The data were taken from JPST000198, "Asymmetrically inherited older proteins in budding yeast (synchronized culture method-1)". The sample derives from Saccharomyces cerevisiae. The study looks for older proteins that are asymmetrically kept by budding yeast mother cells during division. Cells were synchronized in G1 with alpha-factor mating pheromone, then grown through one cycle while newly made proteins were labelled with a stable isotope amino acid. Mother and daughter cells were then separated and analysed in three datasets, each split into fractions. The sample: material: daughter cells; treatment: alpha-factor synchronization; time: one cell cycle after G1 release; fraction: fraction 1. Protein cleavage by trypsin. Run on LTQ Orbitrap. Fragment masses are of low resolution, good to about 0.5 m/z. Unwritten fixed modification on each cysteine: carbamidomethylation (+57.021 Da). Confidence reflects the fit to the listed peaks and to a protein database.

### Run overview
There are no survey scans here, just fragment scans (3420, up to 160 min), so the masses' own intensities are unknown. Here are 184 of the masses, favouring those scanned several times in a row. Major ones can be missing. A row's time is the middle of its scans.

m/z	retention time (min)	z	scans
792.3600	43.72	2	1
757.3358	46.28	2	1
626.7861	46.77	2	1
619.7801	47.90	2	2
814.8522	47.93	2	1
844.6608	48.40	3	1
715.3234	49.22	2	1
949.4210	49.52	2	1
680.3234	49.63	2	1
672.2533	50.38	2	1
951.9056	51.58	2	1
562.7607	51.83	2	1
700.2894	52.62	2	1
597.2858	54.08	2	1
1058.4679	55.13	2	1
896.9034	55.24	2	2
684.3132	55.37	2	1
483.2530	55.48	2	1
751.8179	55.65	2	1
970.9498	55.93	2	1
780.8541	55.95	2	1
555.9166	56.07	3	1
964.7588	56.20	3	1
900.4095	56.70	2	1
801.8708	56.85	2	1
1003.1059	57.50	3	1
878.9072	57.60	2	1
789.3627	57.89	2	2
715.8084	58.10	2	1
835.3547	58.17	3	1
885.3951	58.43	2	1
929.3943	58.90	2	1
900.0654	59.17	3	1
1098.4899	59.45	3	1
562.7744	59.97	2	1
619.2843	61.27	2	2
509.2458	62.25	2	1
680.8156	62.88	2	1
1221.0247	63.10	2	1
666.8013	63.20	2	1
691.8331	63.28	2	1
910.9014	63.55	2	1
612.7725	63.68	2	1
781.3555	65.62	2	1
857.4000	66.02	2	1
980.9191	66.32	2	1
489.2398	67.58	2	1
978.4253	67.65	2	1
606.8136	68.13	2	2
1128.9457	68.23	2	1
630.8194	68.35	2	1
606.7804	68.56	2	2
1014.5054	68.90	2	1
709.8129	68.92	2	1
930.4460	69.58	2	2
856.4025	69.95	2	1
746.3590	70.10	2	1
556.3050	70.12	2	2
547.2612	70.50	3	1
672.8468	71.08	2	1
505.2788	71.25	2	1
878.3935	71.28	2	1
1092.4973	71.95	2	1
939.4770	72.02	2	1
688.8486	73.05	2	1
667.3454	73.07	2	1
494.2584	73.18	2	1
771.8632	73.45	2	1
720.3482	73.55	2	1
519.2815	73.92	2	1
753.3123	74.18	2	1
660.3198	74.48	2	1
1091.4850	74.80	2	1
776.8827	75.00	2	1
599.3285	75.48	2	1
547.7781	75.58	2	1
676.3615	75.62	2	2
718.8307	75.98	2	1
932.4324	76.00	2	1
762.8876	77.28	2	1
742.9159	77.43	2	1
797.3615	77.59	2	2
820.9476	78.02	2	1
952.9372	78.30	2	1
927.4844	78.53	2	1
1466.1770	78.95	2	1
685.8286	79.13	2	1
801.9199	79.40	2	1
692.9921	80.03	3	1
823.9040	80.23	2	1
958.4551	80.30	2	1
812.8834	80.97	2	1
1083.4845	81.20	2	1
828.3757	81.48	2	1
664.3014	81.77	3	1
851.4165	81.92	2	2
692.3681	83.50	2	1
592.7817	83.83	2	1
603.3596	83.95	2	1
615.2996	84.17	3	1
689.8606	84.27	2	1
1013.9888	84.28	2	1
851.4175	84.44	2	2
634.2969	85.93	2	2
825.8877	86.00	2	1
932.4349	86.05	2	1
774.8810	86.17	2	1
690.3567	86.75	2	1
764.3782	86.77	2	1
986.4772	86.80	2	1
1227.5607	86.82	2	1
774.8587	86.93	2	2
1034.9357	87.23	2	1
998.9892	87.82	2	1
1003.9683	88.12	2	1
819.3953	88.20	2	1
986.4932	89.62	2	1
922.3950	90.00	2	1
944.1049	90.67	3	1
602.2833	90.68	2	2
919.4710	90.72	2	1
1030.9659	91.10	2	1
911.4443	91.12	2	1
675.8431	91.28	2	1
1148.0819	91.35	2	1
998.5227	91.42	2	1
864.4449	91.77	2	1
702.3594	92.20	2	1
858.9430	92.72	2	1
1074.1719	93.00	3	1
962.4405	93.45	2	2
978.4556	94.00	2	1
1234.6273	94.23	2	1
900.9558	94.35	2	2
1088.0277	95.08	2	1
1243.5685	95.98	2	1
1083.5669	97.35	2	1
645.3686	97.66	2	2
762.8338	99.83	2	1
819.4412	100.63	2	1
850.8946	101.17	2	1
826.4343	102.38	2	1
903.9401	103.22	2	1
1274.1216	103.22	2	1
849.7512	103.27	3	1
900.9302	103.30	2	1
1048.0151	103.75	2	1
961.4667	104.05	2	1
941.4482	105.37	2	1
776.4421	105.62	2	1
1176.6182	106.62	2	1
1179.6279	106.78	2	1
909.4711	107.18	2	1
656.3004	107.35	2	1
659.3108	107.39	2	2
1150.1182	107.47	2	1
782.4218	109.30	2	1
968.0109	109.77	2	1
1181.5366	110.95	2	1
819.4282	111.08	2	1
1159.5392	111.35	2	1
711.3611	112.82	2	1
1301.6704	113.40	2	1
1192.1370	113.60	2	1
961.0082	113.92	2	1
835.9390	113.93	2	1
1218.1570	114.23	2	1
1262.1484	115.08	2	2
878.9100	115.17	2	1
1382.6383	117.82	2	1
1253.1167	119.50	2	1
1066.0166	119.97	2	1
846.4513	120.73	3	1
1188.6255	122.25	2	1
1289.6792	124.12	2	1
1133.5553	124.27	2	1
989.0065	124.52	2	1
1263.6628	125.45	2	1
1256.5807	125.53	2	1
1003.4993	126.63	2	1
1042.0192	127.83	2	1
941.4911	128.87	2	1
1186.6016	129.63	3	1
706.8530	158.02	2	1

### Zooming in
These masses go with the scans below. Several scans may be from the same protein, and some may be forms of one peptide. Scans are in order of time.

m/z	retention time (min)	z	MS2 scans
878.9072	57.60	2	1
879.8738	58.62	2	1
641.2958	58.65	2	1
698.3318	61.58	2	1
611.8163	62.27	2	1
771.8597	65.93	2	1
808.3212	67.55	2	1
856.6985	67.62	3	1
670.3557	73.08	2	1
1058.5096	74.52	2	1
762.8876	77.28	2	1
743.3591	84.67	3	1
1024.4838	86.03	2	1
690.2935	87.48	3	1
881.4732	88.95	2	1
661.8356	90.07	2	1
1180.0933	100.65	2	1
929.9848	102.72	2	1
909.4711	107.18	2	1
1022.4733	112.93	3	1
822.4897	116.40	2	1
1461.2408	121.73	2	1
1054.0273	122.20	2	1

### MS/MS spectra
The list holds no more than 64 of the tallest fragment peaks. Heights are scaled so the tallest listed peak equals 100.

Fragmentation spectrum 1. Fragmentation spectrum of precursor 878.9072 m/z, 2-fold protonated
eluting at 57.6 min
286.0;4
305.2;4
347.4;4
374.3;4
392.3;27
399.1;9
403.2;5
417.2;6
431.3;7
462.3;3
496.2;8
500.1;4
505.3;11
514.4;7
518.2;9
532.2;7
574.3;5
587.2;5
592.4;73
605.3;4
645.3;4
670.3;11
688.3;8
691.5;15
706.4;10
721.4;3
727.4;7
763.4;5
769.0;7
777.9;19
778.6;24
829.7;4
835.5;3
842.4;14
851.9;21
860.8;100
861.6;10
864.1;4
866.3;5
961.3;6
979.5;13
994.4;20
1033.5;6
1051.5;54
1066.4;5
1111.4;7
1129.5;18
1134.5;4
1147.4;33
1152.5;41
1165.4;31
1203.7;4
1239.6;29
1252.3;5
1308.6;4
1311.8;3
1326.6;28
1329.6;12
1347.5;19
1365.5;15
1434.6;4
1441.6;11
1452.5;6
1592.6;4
Peak identities:
y6	592.4
y11	1051.5
y12	1152.5
b12-H2O	1147.4
b12	1165.4
y13	1239.6
y14	1326.6
y4	392.3
y8	778.6
y10	994.4
y16 2+	777.9
b14-H2O	1347.5
y7	691.5
b14	1365.5
b10	979.5
y15	1441.6
y5	505.3
b7	706.4
b5	518.2
b7-H2O	688.3
y11-H2O	1033.5
b15	1452.5
b10-H2O	961.3
y6-H2O	574.3
a4	403.2
b8	763.4
b6-H2O	587.2
b11	1066.4
y3	305.2
b17-H2O	1592.6
b6	605.3
y12-H2O	1134.5
y4-H2O	374.3
y14-H2O	1308.6
b5-H2O	500.1
b15-H2O	1434.6
y17 2+	835.5
y15 2+	721.4
Likeliest peptide: SDIDSSTGDTSVSISGTK 99%
Source protein: GTP-binding protein RHO4 (RHO4, Q00246)

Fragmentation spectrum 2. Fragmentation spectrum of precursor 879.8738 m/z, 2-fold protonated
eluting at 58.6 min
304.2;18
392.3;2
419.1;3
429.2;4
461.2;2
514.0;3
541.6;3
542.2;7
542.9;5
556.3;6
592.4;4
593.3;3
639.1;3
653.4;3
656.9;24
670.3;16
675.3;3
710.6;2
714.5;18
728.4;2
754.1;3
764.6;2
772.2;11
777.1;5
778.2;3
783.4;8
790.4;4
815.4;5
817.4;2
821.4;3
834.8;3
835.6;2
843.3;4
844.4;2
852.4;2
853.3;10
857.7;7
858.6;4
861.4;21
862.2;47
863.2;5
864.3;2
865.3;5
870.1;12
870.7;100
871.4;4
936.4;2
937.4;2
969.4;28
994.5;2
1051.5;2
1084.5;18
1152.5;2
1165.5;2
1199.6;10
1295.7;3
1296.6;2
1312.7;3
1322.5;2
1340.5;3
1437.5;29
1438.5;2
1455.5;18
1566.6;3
Peak identities:
parent-H2O 2+	870.7
b13-H2O	1437.5
y8	969.4
y11 2+	656.9
a8	861.4
y9	1084.5
y12 2+	714.5
b13	1455.5
y2	304.2
y5	670.3
y13 2+ or b7-H2O	772.2
y10	1199.6
y6	783.4
b5-H2O	542.2
y4	556.3
y9 2+	542.9
y14 2+	815.4
b7	790.4
b4-H2O	429.2
b14-H2O	1566.6
b6	675.3
y11-NH3	1295.7
y11	1312.7
b12	1340.5
y11-NH3 isotope	1296.6
y7-H2O	852.4
b12-H2O	1322.5
Likeliest peptide: ESDDLDDVSLNHDER 99%
Source protein: GRASP65 homolog protein 1 (GRH1, Q04410)

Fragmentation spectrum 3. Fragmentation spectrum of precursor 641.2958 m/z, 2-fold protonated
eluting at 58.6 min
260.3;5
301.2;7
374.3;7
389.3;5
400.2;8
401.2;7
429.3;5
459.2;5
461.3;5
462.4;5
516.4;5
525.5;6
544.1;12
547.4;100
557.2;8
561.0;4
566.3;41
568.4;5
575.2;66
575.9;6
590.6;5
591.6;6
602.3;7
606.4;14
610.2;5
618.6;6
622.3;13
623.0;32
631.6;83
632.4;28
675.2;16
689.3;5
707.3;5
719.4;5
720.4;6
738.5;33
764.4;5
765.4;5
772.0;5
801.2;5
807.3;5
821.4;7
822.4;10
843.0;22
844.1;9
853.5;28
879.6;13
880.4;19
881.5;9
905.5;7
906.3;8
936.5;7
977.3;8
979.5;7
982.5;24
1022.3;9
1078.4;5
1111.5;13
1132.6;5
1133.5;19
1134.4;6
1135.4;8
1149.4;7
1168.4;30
Peak identities:
y9-H2O 2+	547.4
y5	575.2
y6	738.5
y10	1168.4
y7	853.5
y8	982.5
y9	1111.5
b5	544.1
b9	1022.3
y5-H2O	557.2
b10	1135.4
y6-H2O	720.4
b6-H2O	689.3
y2	260.3
b6	707.3
b7	764.4
b4	429.3
y3	389.3
Likeliest peptide: IGEEDYGEEIK 99%
Source protein: Kinetochore-associated protein MTW1 (MTW1, P39731)

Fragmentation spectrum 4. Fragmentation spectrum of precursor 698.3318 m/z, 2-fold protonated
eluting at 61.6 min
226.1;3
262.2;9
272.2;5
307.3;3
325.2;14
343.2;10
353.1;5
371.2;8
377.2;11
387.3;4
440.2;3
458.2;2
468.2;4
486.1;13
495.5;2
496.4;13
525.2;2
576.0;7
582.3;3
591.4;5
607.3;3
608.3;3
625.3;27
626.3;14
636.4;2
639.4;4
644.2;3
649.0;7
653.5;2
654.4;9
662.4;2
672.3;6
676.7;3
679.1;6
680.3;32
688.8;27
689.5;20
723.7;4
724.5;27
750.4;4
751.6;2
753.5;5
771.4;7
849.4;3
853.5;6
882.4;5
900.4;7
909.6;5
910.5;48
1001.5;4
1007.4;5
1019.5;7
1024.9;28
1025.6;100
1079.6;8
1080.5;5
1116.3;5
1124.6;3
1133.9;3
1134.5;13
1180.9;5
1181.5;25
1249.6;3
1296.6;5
Peak identities:
y9	1025.6
y8	910.5
y5	625.3
y6	724.5
y11	1181.5
parent-H2O 2+	689.5
y5 isotope	626.3
y4	496.4
b5	486.1
a4	343.2
b7-H2O	654.4
b4	371.2
b9	900.4
b8	771.4
y12 2+	649.0
b7	672.3
y7	853.5
b8-H2O	753.5
b3	272.2
y11 2+	591.4
b9-H2O	882.4
y12	1296.6
b4-H2O	353.1
y9-H2O	1007.4
b5-H2O	468.2
y5-H2O	607.3
y10	1124.6
a5	458.2
b6-H2O	525.2
Likeliest peptide: VDGVDGEVELDDK[+6.0201] 99%
Source protein: Glycine--tRNA ligase 1, mitochondrial (GRS1, P38088)

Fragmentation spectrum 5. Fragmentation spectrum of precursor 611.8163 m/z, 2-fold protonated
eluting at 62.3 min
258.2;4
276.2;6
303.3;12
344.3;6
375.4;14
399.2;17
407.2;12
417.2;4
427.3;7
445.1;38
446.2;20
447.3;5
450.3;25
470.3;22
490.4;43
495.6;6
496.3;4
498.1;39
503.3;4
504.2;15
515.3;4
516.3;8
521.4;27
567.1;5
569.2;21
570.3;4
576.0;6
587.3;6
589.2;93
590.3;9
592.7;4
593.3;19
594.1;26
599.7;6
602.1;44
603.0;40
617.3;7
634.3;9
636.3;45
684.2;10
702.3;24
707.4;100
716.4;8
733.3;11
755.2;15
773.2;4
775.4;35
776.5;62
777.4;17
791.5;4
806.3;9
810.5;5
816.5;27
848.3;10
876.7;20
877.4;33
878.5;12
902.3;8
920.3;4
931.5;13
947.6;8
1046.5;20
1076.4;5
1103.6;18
Peak identities:
b6	707.4
b5	521.4
b4	450.3
y5	702.3
b5-NH3	504.2
b3-H2O	303.3
y4	516.3
b5-H2O	503.3
Likeliest peptide: K[+6.0201]DAEAWFTSR[+6.0201] 98%

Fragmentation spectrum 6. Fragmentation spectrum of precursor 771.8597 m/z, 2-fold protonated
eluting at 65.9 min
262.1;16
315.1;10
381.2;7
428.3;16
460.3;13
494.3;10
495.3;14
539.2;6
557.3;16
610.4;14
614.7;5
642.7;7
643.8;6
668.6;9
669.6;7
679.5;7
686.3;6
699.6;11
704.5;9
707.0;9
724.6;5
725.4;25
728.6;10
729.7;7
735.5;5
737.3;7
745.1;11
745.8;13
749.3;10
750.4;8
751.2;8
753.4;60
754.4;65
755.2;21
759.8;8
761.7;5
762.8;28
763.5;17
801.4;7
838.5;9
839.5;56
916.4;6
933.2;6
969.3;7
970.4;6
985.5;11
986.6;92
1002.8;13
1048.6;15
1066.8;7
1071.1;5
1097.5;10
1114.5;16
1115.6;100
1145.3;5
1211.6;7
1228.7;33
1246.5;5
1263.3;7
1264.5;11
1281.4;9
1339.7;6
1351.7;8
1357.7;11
Peak identities:
y9	1115.6
y8	986.6
y7	839.5
y10	1228.7
parent-H2O 2+	762.8
y6	725.4
b5	557.3
b4	428.3
b9	1048.6
y5	610.4
y4	495.3
y11	1357.7
b3	315.1
y9-H2O	1097.5
b6	704.5
y11 2+	679.5
y10-NH3	1211.6
b7-NH3	801.4
y3	381.2
b5-H2O	539.2
b6-H2O	686.3
y11-H2O	1339.7
b8-NH3	916.4
Likeliest peptide: GQEIEFNDDNLSR[+6.0201] 99%
Source protein: EKC/KEOPS complex subunit CGI121 (CGI121, Q03705)

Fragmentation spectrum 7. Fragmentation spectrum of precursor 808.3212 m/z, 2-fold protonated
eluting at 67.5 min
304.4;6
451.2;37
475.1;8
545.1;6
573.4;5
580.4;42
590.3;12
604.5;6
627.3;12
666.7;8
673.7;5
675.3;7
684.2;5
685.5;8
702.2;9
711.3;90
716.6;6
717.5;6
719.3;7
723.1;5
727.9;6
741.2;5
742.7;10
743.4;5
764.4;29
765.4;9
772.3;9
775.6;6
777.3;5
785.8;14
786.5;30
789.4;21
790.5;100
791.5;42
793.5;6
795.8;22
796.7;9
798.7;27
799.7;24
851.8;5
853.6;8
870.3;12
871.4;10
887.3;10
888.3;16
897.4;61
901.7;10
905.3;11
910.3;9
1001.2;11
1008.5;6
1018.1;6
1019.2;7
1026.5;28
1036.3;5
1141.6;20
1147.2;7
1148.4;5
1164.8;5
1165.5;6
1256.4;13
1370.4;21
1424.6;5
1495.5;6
Peak identities:
y5	711.3
y7	897.4
y4	580.4
y3	451.2
y8	1026.5
y11	1370.4
b7-NH3	789.4
y9	1141.6
b8-NH3	888.3
y10	1256.4
b5	590.3
b8	905.3
b8-H2O	887.3
y12 2+	742.7
b6-NH3	702.2
b4	475.1
b6	719.3
b9-NH3	1019.2
y2	304.4
b10	1165.5
b12-NH3	1424.6
b9	1036.3
Likeliest peptide: MNNDDESVMEFER 99%
Source protein: Protein LTO1 (LTO1, P53846)

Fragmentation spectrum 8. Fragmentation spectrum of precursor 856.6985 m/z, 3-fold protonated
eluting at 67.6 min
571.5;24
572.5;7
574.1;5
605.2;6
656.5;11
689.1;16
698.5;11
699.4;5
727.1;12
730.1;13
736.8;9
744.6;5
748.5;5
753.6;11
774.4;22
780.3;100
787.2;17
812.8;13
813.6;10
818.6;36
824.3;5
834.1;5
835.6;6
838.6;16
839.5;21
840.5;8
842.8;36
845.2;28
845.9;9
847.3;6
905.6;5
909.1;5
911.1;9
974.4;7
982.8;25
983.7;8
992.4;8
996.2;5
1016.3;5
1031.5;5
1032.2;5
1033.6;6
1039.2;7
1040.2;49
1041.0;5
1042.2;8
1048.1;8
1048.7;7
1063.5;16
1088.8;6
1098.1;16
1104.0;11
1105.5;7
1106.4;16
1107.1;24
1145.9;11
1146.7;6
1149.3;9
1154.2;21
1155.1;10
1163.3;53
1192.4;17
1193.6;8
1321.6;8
Peak identities:
y19 3+	780.3
b19 2+	1163.3
y17 2+	1040.2
y20 3+	818.6
y16 2+	982.8
y13 2+	787.2
y10	1192.4
b18 2+	1106.4
y9	1063.5
y12 2+	730.1
b12 2+	753.6
y18 2+	1104.0
b15 2+	911.1
b16 2+	992.4
y10 isotope	1193.6
b17 2+	1042.2
y11	1321.6
b5	605.2
y6	748.5
y15 2+	909.1
Likeliest peptide: DDMKDFDENHEESNNYVEIPK 99%
Source protein: Low-affinity glucose transporter HXT4 (HXT4, P32467)

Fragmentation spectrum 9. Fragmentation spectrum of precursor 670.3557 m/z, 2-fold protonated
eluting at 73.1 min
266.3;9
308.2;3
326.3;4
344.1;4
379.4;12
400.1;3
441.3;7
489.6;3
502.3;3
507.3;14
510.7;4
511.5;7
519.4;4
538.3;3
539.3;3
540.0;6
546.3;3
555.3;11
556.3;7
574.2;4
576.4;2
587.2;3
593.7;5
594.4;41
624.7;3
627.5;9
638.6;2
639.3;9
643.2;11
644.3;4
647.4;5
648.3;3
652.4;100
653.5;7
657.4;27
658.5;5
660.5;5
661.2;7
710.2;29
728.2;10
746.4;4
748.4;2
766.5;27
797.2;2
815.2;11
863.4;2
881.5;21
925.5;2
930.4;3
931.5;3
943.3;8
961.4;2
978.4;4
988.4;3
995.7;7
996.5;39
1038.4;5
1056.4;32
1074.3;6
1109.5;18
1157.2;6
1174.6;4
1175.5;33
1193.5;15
Peak identities:
y5	594.4
y9	996.5
b10-H2O	1056.4
b6-H2O	657.4
y7	766.5
y8	881.5
y10	1109.5
y4	507.3
y3	379.4
b8-H2O	815.2
y10 2+	555.3
b7-H2O	728.2
y2	266.3
b9-H2O	943.3
b10	1074.3
b6-H2O isotope	658.5
b5	574.2
b3	344.1
b3-H2O	326.3
b7	746.4
y5-H2O	576.4
y8-H2O	863.4
y7-H2O	748.4
b9	961.4
Likeliest peptide: ETIDDTASQILK[+6.0201] 99%
Source protein: NADPH-dependent methylglyoxal reductase GRE2 (GRE2, Q12068)

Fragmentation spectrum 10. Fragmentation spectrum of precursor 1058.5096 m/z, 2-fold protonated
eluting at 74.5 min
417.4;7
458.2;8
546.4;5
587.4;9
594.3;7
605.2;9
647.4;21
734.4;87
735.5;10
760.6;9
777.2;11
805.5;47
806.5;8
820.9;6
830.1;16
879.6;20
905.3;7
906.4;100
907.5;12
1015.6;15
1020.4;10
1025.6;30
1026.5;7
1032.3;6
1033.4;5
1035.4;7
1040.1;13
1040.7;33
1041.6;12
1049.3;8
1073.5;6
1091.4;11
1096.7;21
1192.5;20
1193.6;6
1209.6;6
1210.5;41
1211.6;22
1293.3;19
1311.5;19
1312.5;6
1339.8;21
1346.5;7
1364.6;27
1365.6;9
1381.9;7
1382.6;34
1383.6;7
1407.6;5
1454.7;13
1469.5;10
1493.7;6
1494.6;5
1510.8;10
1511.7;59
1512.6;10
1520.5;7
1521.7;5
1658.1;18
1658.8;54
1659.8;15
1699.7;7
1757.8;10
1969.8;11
Peak identities:
y15	1511.7
y16	1658.8
y10	1025.6
y11	1096.7
y13	1339.8
y17 2+	879.6
y16 2+	830.1
y16 isotope	1659.8
y14	1454.7
b11	1091.4
y15 isotope	1512.6
b10	1020.4
y17	1757.8
b6	605.2
b6-H2O	587.4
b5	458.2
parent-H2O 2+	1049.3
b9	905.3
y10 isotope	1026.5
y15-H2O	1493.7
b11-H2O	1073.5
y16-H2O 2+	820.9
y15-H2O isotope	1494.6
Likeliest peptide: GSDVVFGDQDALTASTENGVK[+6.0201] 90%
Source protein: Nucleolar GTP-binding protein 1 (NOG1, Q02892)

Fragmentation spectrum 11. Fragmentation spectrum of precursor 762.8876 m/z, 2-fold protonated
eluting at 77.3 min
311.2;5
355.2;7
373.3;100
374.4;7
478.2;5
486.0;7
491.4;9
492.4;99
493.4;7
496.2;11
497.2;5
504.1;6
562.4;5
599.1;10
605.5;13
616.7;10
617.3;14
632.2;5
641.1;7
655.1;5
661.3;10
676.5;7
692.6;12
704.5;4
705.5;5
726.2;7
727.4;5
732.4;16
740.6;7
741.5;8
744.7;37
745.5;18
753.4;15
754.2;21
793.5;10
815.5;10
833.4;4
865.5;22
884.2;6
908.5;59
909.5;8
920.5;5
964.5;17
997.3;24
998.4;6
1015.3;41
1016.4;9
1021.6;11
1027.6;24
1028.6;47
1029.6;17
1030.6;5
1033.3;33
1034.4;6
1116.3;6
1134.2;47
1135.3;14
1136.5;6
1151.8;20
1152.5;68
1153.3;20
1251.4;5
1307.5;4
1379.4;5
Peak identities:
b3	373.3
y4	492.4
y8	908.5
parent-H2O 2+	754.2
b6	732.4
b5	617.3
y5	605.5
y6	692.6
y9	1021.6
y7	793.5
b7-H2O	815.5
y8 isotope	909.5
b3-H2O	355.2
b3 isotope	374.4
y4 isotope	493.4
y11 2+	641.1
b4	504.1
b8	920.5
b7	833.4
a6	704.5
Likeliest peptide: EDQMIDTSILPTR[+6.0201] 98%
Source protein: Mediator of RNA polymerase II transcription subunit 5 (NUT1, P53114)

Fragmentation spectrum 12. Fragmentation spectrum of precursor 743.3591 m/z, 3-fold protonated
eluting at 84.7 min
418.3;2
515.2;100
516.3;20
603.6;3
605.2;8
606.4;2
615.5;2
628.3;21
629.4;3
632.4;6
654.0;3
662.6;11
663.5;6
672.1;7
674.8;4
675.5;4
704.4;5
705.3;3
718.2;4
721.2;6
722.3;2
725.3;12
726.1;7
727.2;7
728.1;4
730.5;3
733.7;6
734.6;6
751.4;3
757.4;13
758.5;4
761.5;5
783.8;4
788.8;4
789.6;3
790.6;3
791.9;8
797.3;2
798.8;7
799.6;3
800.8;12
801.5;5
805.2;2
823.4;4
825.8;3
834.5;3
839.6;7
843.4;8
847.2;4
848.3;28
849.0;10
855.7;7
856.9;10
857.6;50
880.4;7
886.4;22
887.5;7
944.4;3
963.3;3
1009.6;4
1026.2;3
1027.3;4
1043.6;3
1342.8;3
Peak identities: no ion series assigned
Likeliest peptide: no confident match

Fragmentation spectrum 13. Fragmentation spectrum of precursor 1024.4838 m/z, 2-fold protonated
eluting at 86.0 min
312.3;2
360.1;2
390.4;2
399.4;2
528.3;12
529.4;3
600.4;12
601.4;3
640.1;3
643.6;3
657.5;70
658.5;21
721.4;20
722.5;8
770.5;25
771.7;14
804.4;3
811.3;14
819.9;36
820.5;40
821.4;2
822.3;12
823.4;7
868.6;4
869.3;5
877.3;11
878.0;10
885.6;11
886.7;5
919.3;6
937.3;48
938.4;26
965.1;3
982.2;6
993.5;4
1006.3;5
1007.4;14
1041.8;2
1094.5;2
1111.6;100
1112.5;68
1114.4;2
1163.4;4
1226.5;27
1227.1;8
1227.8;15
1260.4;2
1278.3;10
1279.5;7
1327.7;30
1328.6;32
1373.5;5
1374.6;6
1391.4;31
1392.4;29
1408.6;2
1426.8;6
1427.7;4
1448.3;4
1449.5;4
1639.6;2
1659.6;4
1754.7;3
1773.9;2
Peak identities:
y10	1111.6
y6	657.5
y10 isotope	1112.5
b8	937.3
y15 2+	819.9
b12	1391.4
y12	1327.7
b12 isotope	1392.4
y11	1226.5
b8 isotope	938.4
y7	770.5
y6 isotope	658.5
b6	721.4
y7 isotope	771.7
y5	600.4
b7	822.3
y16 2+	877.3
y8	885.6
b11	1278.3
b6 isotope	722.5
b11 isotope	1279.5
b7 isotope	823.4
b12-NH3	1374.6
y13	1426.8
b8-H2O	919.3
y8 isotope	886.7
b12-H2O	1373.5
b10	1163.4
y13 isotope	1427.7
y5 isotope	601.4
b16-H2O	1754.7
b7-H2O	804.4
y3	390.4
y13-H2O	1408.6
y10-NH3	1094.5
Likeliest peptide: FFDPDVTDPEDIGPINTR 99%
Source protein: Ubiquitin carboxyl-terminal hydrolase 12 (UBP12, P39538)

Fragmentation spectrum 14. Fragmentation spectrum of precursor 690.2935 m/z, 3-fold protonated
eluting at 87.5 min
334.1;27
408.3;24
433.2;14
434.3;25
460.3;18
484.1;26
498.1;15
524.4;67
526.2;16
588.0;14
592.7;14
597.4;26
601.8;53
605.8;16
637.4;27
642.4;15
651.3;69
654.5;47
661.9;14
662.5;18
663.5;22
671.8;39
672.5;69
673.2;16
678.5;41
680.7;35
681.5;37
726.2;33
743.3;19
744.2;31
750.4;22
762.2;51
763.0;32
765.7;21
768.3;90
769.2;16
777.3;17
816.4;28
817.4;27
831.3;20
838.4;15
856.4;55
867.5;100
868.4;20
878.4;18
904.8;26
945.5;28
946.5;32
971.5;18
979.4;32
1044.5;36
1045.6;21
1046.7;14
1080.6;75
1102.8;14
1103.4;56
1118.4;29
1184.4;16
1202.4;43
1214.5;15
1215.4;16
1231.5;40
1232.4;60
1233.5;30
Peak identities:
y8	867.5
y7	768.3
b11 2+	651.3
b9	1103.4
b10 2+	601.8
y6	654.5
b10	1202.4
b6	744.2
b15 2+	904.8
y9 2+	484.1
y8 2+	434.3
y4	408.3
y12 2+	663.5
y7-H2O	750.4
b13 2+	765.7
b14 2+ or a7	831.3
y8 isotope	868.4
y14 2+	777.3
y11 2+	605.8
y7 isotope	769.2
b10-H2O	1184.4
b11-H2O 2+	642.4
b4-H2O	498.1
b10-H2O 2+	592.7
Likeliest peptide: EQEEEVDDEVVNDMFGGK 90%
Source protein: Eukaryotic peptide chain release factor GTP-binding subunit (SUP35, P05453)

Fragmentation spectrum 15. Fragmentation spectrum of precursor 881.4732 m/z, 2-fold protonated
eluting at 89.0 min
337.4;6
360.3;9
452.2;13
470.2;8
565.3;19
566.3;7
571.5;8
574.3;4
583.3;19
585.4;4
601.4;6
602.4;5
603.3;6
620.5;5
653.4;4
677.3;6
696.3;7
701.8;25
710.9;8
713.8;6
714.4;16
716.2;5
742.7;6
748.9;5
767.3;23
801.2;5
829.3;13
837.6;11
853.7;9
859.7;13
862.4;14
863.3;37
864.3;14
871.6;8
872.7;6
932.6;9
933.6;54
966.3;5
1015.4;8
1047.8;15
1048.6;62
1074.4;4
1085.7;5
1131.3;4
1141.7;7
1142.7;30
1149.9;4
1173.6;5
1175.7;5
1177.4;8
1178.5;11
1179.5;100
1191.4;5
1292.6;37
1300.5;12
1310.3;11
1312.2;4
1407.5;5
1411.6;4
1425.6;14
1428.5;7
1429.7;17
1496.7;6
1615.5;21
Peak identities:
y10	1179.5
y9	1048.6
y8	933.6
y11	1292.6
y12-H2O 2+	701.8
y13 2+	767.3
b5	583.3
b5-H2O	565.3
b6	714.4
b12	1425.6
b4-H2O	452.2
b7	829.3
y12 2+	710.9
b4	470.2
b6-H2O	696.3
y3	337.4
b13	1496.7
b12-H2O	1407.5
Likeliest peptide: EVIQIMDPEQEIALK[+6.0201] 99%
Source protein: NifU-like protein, mitochondrial (NFU1, P32860)

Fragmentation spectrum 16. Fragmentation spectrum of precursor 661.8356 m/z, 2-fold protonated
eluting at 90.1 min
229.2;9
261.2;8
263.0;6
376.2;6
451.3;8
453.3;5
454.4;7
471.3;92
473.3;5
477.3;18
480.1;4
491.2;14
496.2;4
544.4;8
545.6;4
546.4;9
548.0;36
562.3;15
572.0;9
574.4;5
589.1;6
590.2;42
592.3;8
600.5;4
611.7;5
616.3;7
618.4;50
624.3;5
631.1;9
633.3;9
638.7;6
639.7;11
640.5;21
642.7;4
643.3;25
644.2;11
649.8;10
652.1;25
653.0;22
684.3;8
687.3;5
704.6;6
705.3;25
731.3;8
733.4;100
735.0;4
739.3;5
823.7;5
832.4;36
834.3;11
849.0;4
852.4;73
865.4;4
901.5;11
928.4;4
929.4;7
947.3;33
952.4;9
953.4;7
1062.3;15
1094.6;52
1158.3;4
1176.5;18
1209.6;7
Peak identities:
y6	733.4
y4	471.3
b7	852.4
y9	1094.6
y5	618.4
b5	590.2
y7	832.4
y9 2+	548.0
y8	947.3
b6	705.3
b10	1176.5
b9	1062.3
a5	562.3
b4	491.2
b7-H2O	834.3
b2	229.2
y2	261.2
y4-NH3	454.4
y10	1209.6
y8-H2O	929.4
b3	376.2
b6-H2O	687.3
b4-H2O	473.3
y4-H2O	453.3
Likeliest peptide: IDFDVDFPINK 99%
Source protein: U3 small nucleolar RNA-associated protein 4 (UTP4, Q06679)

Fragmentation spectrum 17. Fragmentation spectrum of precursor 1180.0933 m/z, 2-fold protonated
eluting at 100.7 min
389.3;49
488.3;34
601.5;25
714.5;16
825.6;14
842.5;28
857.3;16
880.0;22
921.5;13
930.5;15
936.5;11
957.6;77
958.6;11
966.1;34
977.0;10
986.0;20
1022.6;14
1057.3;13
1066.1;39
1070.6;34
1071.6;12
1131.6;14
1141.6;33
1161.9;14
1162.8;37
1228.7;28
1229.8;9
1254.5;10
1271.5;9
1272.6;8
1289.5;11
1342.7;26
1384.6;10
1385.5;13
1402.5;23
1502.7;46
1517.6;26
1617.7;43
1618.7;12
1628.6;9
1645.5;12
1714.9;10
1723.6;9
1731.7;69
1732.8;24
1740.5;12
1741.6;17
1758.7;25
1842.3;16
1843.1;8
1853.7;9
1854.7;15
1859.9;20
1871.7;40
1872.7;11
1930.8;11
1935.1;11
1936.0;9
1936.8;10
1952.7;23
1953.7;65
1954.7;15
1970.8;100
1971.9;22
Peak identities:
b18	1970.8
y8	957.6
y15	1731.7
y3	389.3
y13	1502.7
y14	1617.7
b17	1871.7
y19 2+	1066.1
y17 2+	966.1
y4	488.3
y9	1070.6
y10	1141.6
y7	842.5
y11	1228.7
y12	1342.7
b14	1517.6
b16	1758.7
y5	601.5
y15 isotope	1732.8
b13	1402.5
b18 isotope	1971.9
y16	1859.9
b16-NH3	1741.6
y6	714.5
b8	857.3
y16 2+	930.5
b17-NH3	1854.7
y7-NH3	825.6
y18 2+	1022.6
b10	1131.6
b13-NH3	1385.5
y16-H2O 2+	921.5
y14 isotope	1618.7
b15	1645.5
y9 isotope	1071.6
y17	1930.8
b17 isotope	1872.7
y8 isotope	958.6
b12	1289.5
y15-NH3	1714.9
b13-H2O	1384.6
b15-NH3	1628.6
y11 isotope	1229.8
b17-H2O	1853.7
b12-H2O	1271.5
b12-H2O isotope	1272.6
Likeliest peptide: IDSLAQNDCNSALDQLLVLEK 99%
Source protein: 26S proteasome regulatory subunit RPN5 (RPN5, Q12250)

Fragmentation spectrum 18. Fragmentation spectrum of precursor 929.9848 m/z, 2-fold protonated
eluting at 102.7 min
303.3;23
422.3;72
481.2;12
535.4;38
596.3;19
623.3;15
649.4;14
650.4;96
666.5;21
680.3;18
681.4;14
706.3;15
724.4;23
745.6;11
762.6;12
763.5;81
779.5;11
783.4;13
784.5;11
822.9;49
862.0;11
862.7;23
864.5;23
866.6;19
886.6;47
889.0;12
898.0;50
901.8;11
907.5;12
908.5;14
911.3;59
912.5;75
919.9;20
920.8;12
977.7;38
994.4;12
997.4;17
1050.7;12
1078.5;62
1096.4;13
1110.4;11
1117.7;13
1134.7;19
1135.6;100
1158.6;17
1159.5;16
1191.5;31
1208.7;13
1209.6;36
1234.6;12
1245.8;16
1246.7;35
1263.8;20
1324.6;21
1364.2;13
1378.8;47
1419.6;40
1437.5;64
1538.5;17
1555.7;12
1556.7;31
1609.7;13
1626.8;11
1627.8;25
Peak identities: no ion series assigned
Likeliest peptide: no peptide assigned

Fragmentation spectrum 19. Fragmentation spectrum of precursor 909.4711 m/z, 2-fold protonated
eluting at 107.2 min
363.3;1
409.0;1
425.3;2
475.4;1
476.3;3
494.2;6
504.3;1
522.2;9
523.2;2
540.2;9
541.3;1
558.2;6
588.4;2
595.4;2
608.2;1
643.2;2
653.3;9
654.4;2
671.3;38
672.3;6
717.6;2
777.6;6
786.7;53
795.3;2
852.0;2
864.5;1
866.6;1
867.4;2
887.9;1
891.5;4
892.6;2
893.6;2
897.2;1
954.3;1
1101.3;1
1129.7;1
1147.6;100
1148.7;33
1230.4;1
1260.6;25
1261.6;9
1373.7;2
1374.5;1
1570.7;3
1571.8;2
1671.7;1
Peak identities:
y11	1147.6
y15 2+	786.7
b6	671.3
y11 isotope	1148.7
y12	1260.6
b6-H2O	653.3
y12 isotope	1261.6
b5-H2O	540.2
b6 isotope	672.3
b5	558.2
y15-H2O 2+	777.6
b15	1570.7
y13	1373.7
b6-H2O isotope	654.4
y13 isotope	1374.5
b5-H2O isotope	541.3
Likeliest peptide: DMPTLLPEGFELGGITK 99%
Source protein: Porphobilinogen deaminase (HEM3, P28789)

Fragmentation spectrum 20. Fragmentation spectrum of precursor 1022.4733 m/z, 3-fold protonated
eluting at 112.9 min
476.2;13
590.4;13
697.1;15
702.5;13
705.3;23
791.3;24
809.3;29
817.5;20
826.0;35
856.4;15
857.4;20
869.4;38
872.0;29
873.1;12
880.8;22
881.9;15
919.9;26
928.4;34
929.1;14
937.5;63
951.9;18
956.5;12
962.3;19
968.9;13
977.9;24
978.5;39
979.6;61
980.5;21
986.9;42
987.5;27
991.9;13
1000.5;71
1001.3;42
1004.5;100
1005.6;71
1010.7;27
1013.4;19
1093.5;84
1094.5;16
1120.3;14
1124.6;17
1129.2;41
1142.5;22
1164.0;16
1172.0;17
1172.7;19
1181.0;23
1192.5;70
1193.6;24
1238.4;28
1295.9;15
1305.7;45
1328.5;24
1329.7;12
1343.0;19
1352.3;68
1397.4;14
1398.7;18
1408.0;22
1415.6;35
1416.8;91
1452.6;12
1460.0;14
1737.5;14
Peak identities:
b25 2+	1416.8
y9	1093.5
y10	1192.5
b24 2+	1352.3
b17 2+	937.5
y26 3+	979.6
y11	1305.7
b18 2+	986.9
y20 2+	1129.2
y8	978.5
y15 2+	869.4
y14 2+	826.0
b13	1415.6
b16-H2O 2+	872.0
b7	809.3
b22 2+	1238.4
y10 isotope	1193.6
b18-H2O 2+	977.9
b12	1328.5
b7-H2O	791.3
y6	705.3
b21 2+	1181.0
b10	1142.5
b16 2+	880.8
y17 2+	962.3
b20 2+	1124.6
y9 isotope	1094.5
b23 2+	1295.9
y4	476.2
y5	590.4
b8	956.5
b12 isotope	1329.7
y12	1452.6
Likeliest peptide: ENSHDLIFADGESPTFIVDCLDNLESK 99%
Source protein: tRNA threonylcarbamoyladenosine dehydratase 1 (TCD1, P38756)

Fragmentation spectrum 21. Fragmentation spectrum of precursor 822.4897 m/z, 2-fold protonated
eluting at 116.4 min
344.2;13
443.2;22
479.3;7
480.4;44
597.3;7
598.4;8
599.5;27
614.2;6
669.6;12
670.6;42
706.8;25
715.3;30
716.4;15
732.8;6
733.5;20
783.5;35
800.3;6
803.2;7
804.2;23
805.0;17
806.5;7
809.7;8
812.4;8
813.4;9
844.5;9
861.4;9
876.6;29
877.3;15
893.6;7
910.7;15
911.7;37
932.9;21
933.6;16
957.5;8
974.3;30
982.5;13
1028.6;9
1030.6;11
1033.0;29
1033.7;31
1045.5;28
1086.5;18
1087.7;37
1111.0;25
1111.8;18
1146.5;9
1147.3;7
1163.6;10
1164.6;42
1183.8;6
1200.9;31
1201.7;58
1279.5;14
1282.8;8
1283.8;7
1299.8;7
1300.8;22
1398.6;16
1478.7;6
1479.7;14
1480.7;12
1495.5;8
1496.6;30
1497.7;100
Peak identities:
y7	670.6
y10	911.7
b8-H2O	715.3
b12	1045.5
y6	599.5
b8	733.5
b8-H2O isotope	716.4
parent-H2O 2+	813.4
y10-H2O	893.6
Likeliest peptide: LFGVTAGSAAVAGALLLL 60%; alternatively something else 40%
Source protein: Hydrophilin YNL190W (YNL190W, P53872), if the peptide is right

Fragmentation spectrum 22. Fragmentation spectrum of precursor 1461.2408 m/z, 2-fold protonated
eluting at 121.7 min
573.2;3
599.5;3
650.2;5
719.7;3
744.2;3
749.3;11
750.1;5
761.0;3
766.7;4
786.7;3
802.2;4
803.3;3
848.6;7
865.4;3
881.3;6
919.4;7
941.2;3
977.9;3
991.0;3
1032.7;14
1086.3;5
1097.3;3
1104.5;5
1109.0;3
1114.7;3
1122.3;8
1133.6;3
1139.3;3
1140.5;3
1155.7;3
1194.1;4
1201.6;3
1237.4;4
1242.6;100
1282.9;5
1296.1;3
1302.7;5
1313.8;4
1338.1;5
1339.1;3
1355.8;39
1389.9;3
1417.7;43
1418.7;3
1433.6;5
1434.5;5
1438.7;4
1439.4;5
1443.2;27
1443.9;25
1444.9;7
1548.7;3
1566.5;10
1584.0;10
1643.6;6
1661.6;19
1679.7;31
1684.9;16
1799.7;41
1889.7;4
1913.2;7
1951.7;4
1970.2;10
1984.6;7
Peak identities:
y13	1242.6
y18	1799.7
y14	1355.8
b15	1679.7
b15-H2O	1661.6
y17	1684.9
y11	1032.7
y8	749.3
y16	1584.0
y20	1970.2
b14	1566.5
b10	1122.3
y9	848.6
y10	919.4
b10-H2O	1104.5
y7	650.2
b13-NH3	1434.5
b13-H2O	1433.6
b17	1889.7
b11	1237.4
b7	865.4
b14-H2O	1548.7
Likeliest peptide: LQDVMYDSGIDTLDLPILAVVGSQSSGK 99%
Source protein: Dynamin-related protein DNM1 (DNM1, P54861)

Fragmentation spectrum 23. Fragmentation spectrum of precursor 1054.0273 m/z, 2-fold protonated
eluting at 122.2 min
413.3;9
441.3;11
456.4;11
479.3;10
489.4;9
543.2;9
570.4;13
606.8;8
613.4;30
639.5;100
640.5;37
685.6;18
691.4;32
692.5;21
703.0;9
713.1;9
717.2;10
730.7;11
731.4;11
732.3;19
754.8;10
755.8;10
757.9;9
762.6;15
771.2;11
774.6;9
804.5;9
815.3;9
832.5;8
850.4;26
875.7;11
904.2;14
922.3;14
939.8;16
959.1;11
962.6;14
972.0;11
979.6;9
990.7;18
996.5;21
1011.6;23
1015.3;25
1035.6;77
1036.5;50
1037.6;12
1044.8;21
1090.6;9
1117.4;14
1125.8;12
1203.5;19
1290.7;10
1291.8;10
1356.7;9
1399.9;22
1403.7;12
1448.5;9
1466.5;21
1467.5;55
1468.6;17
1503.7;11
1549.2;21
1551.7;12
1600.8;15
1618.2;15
Peak identities:
y6	691.4
y11	1203.5
y9	990.7
y17 2+	939.8
b15-H2O	1600.8
y7	762.6
y13	1403.7
y8	875.7
y12 isotope	1291.8
y12	1290.7
y4	489.4
y15 2+	832.5
Likeliest peptide: DNVDFILSNVDLAMANSLR 99%
Source protein: DNA-directed RNA polymerase II subunit RPB3 (RPB3, P16370)

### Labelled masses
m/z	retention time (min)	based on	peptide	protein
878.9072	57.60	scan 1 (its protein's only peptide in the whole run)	SDIDSSTGDTSVSISGTK	RHO4 (rests on one peptide)
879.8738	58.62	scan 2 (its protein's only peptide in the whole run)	ESDDLDDVSLNHDER	GRH1 (rests on one peptide)
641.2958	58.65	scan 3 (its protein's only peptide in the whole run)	IGEEDYGEEIK	MTW1 (rests on one peptide)
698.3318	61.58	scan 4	VDGVDGEVELDDK[+6.0201]	GRS1
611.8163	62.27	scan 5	K[+6.0201]DAEAWFTSR[+6.0201]	-
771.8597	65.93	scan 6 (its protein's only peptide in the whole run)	GQEIEFNDDNLSR[+6.0201]	CGI121 (rests on one peptide)
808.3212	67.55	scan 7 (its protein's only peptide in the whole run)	MNNDDESVMEFER	LTO1 (rests on one peptide)
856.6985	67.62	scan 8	DDMKDFDENHEESNNYVEIPK	HXT4
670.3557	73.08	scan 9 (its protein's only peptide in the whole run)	ETIDDTASQILK[+6.0201]	GRE2 (rests on one peptide)
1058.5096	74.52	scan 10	GSDVVFGDQDALTASTENGVK[+6.0201]	NOG1
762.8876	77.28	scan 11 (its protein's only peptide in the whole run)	EDQMIDTSILPTR[+6.0201]	NUT1 (rests on one peptide)
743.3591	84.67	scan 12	unlabelled	-
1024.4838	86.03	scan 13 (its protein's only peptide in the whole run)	FFDPDVTDPEDIGPINTR	UBP12 (rests on one peptide)
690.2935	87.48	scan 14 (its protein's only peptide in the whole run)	EQEEEVDDEVVNDMFGGK	SUP35 (rests on one peptide)
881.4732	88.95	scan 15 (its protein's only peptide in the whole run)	EVIQIMDPEQEIALK[+6.0201]	NFU1 (rests on one peptide)
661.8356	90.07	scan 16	IDFDVDFPINK	UTP4
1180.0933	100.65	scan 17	IDSLAQNDCNSALDQLLVLEK	RPN5
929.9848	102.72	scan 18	unlabelled	-
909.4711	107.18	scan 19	DMPTLLPEGFELGGITK	HEM3
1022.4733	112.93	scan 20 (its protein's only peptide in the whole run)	ENSHDLIFADGESPTFIVDCLDNLESK	TCD1 (rests on one peptide)
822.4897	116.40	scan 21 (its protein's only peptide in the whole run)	LFGVTAGSAAVAGALLLL (uncertain)	YNL190W, if the peptide is right (rests on one peptide)
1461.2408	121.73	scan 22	LQDVMYDSGIDTLDLPILAVVGSQSSGK	DNM1
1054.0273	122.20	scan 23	DNVDFILSNVDLAMANSLR	RPB3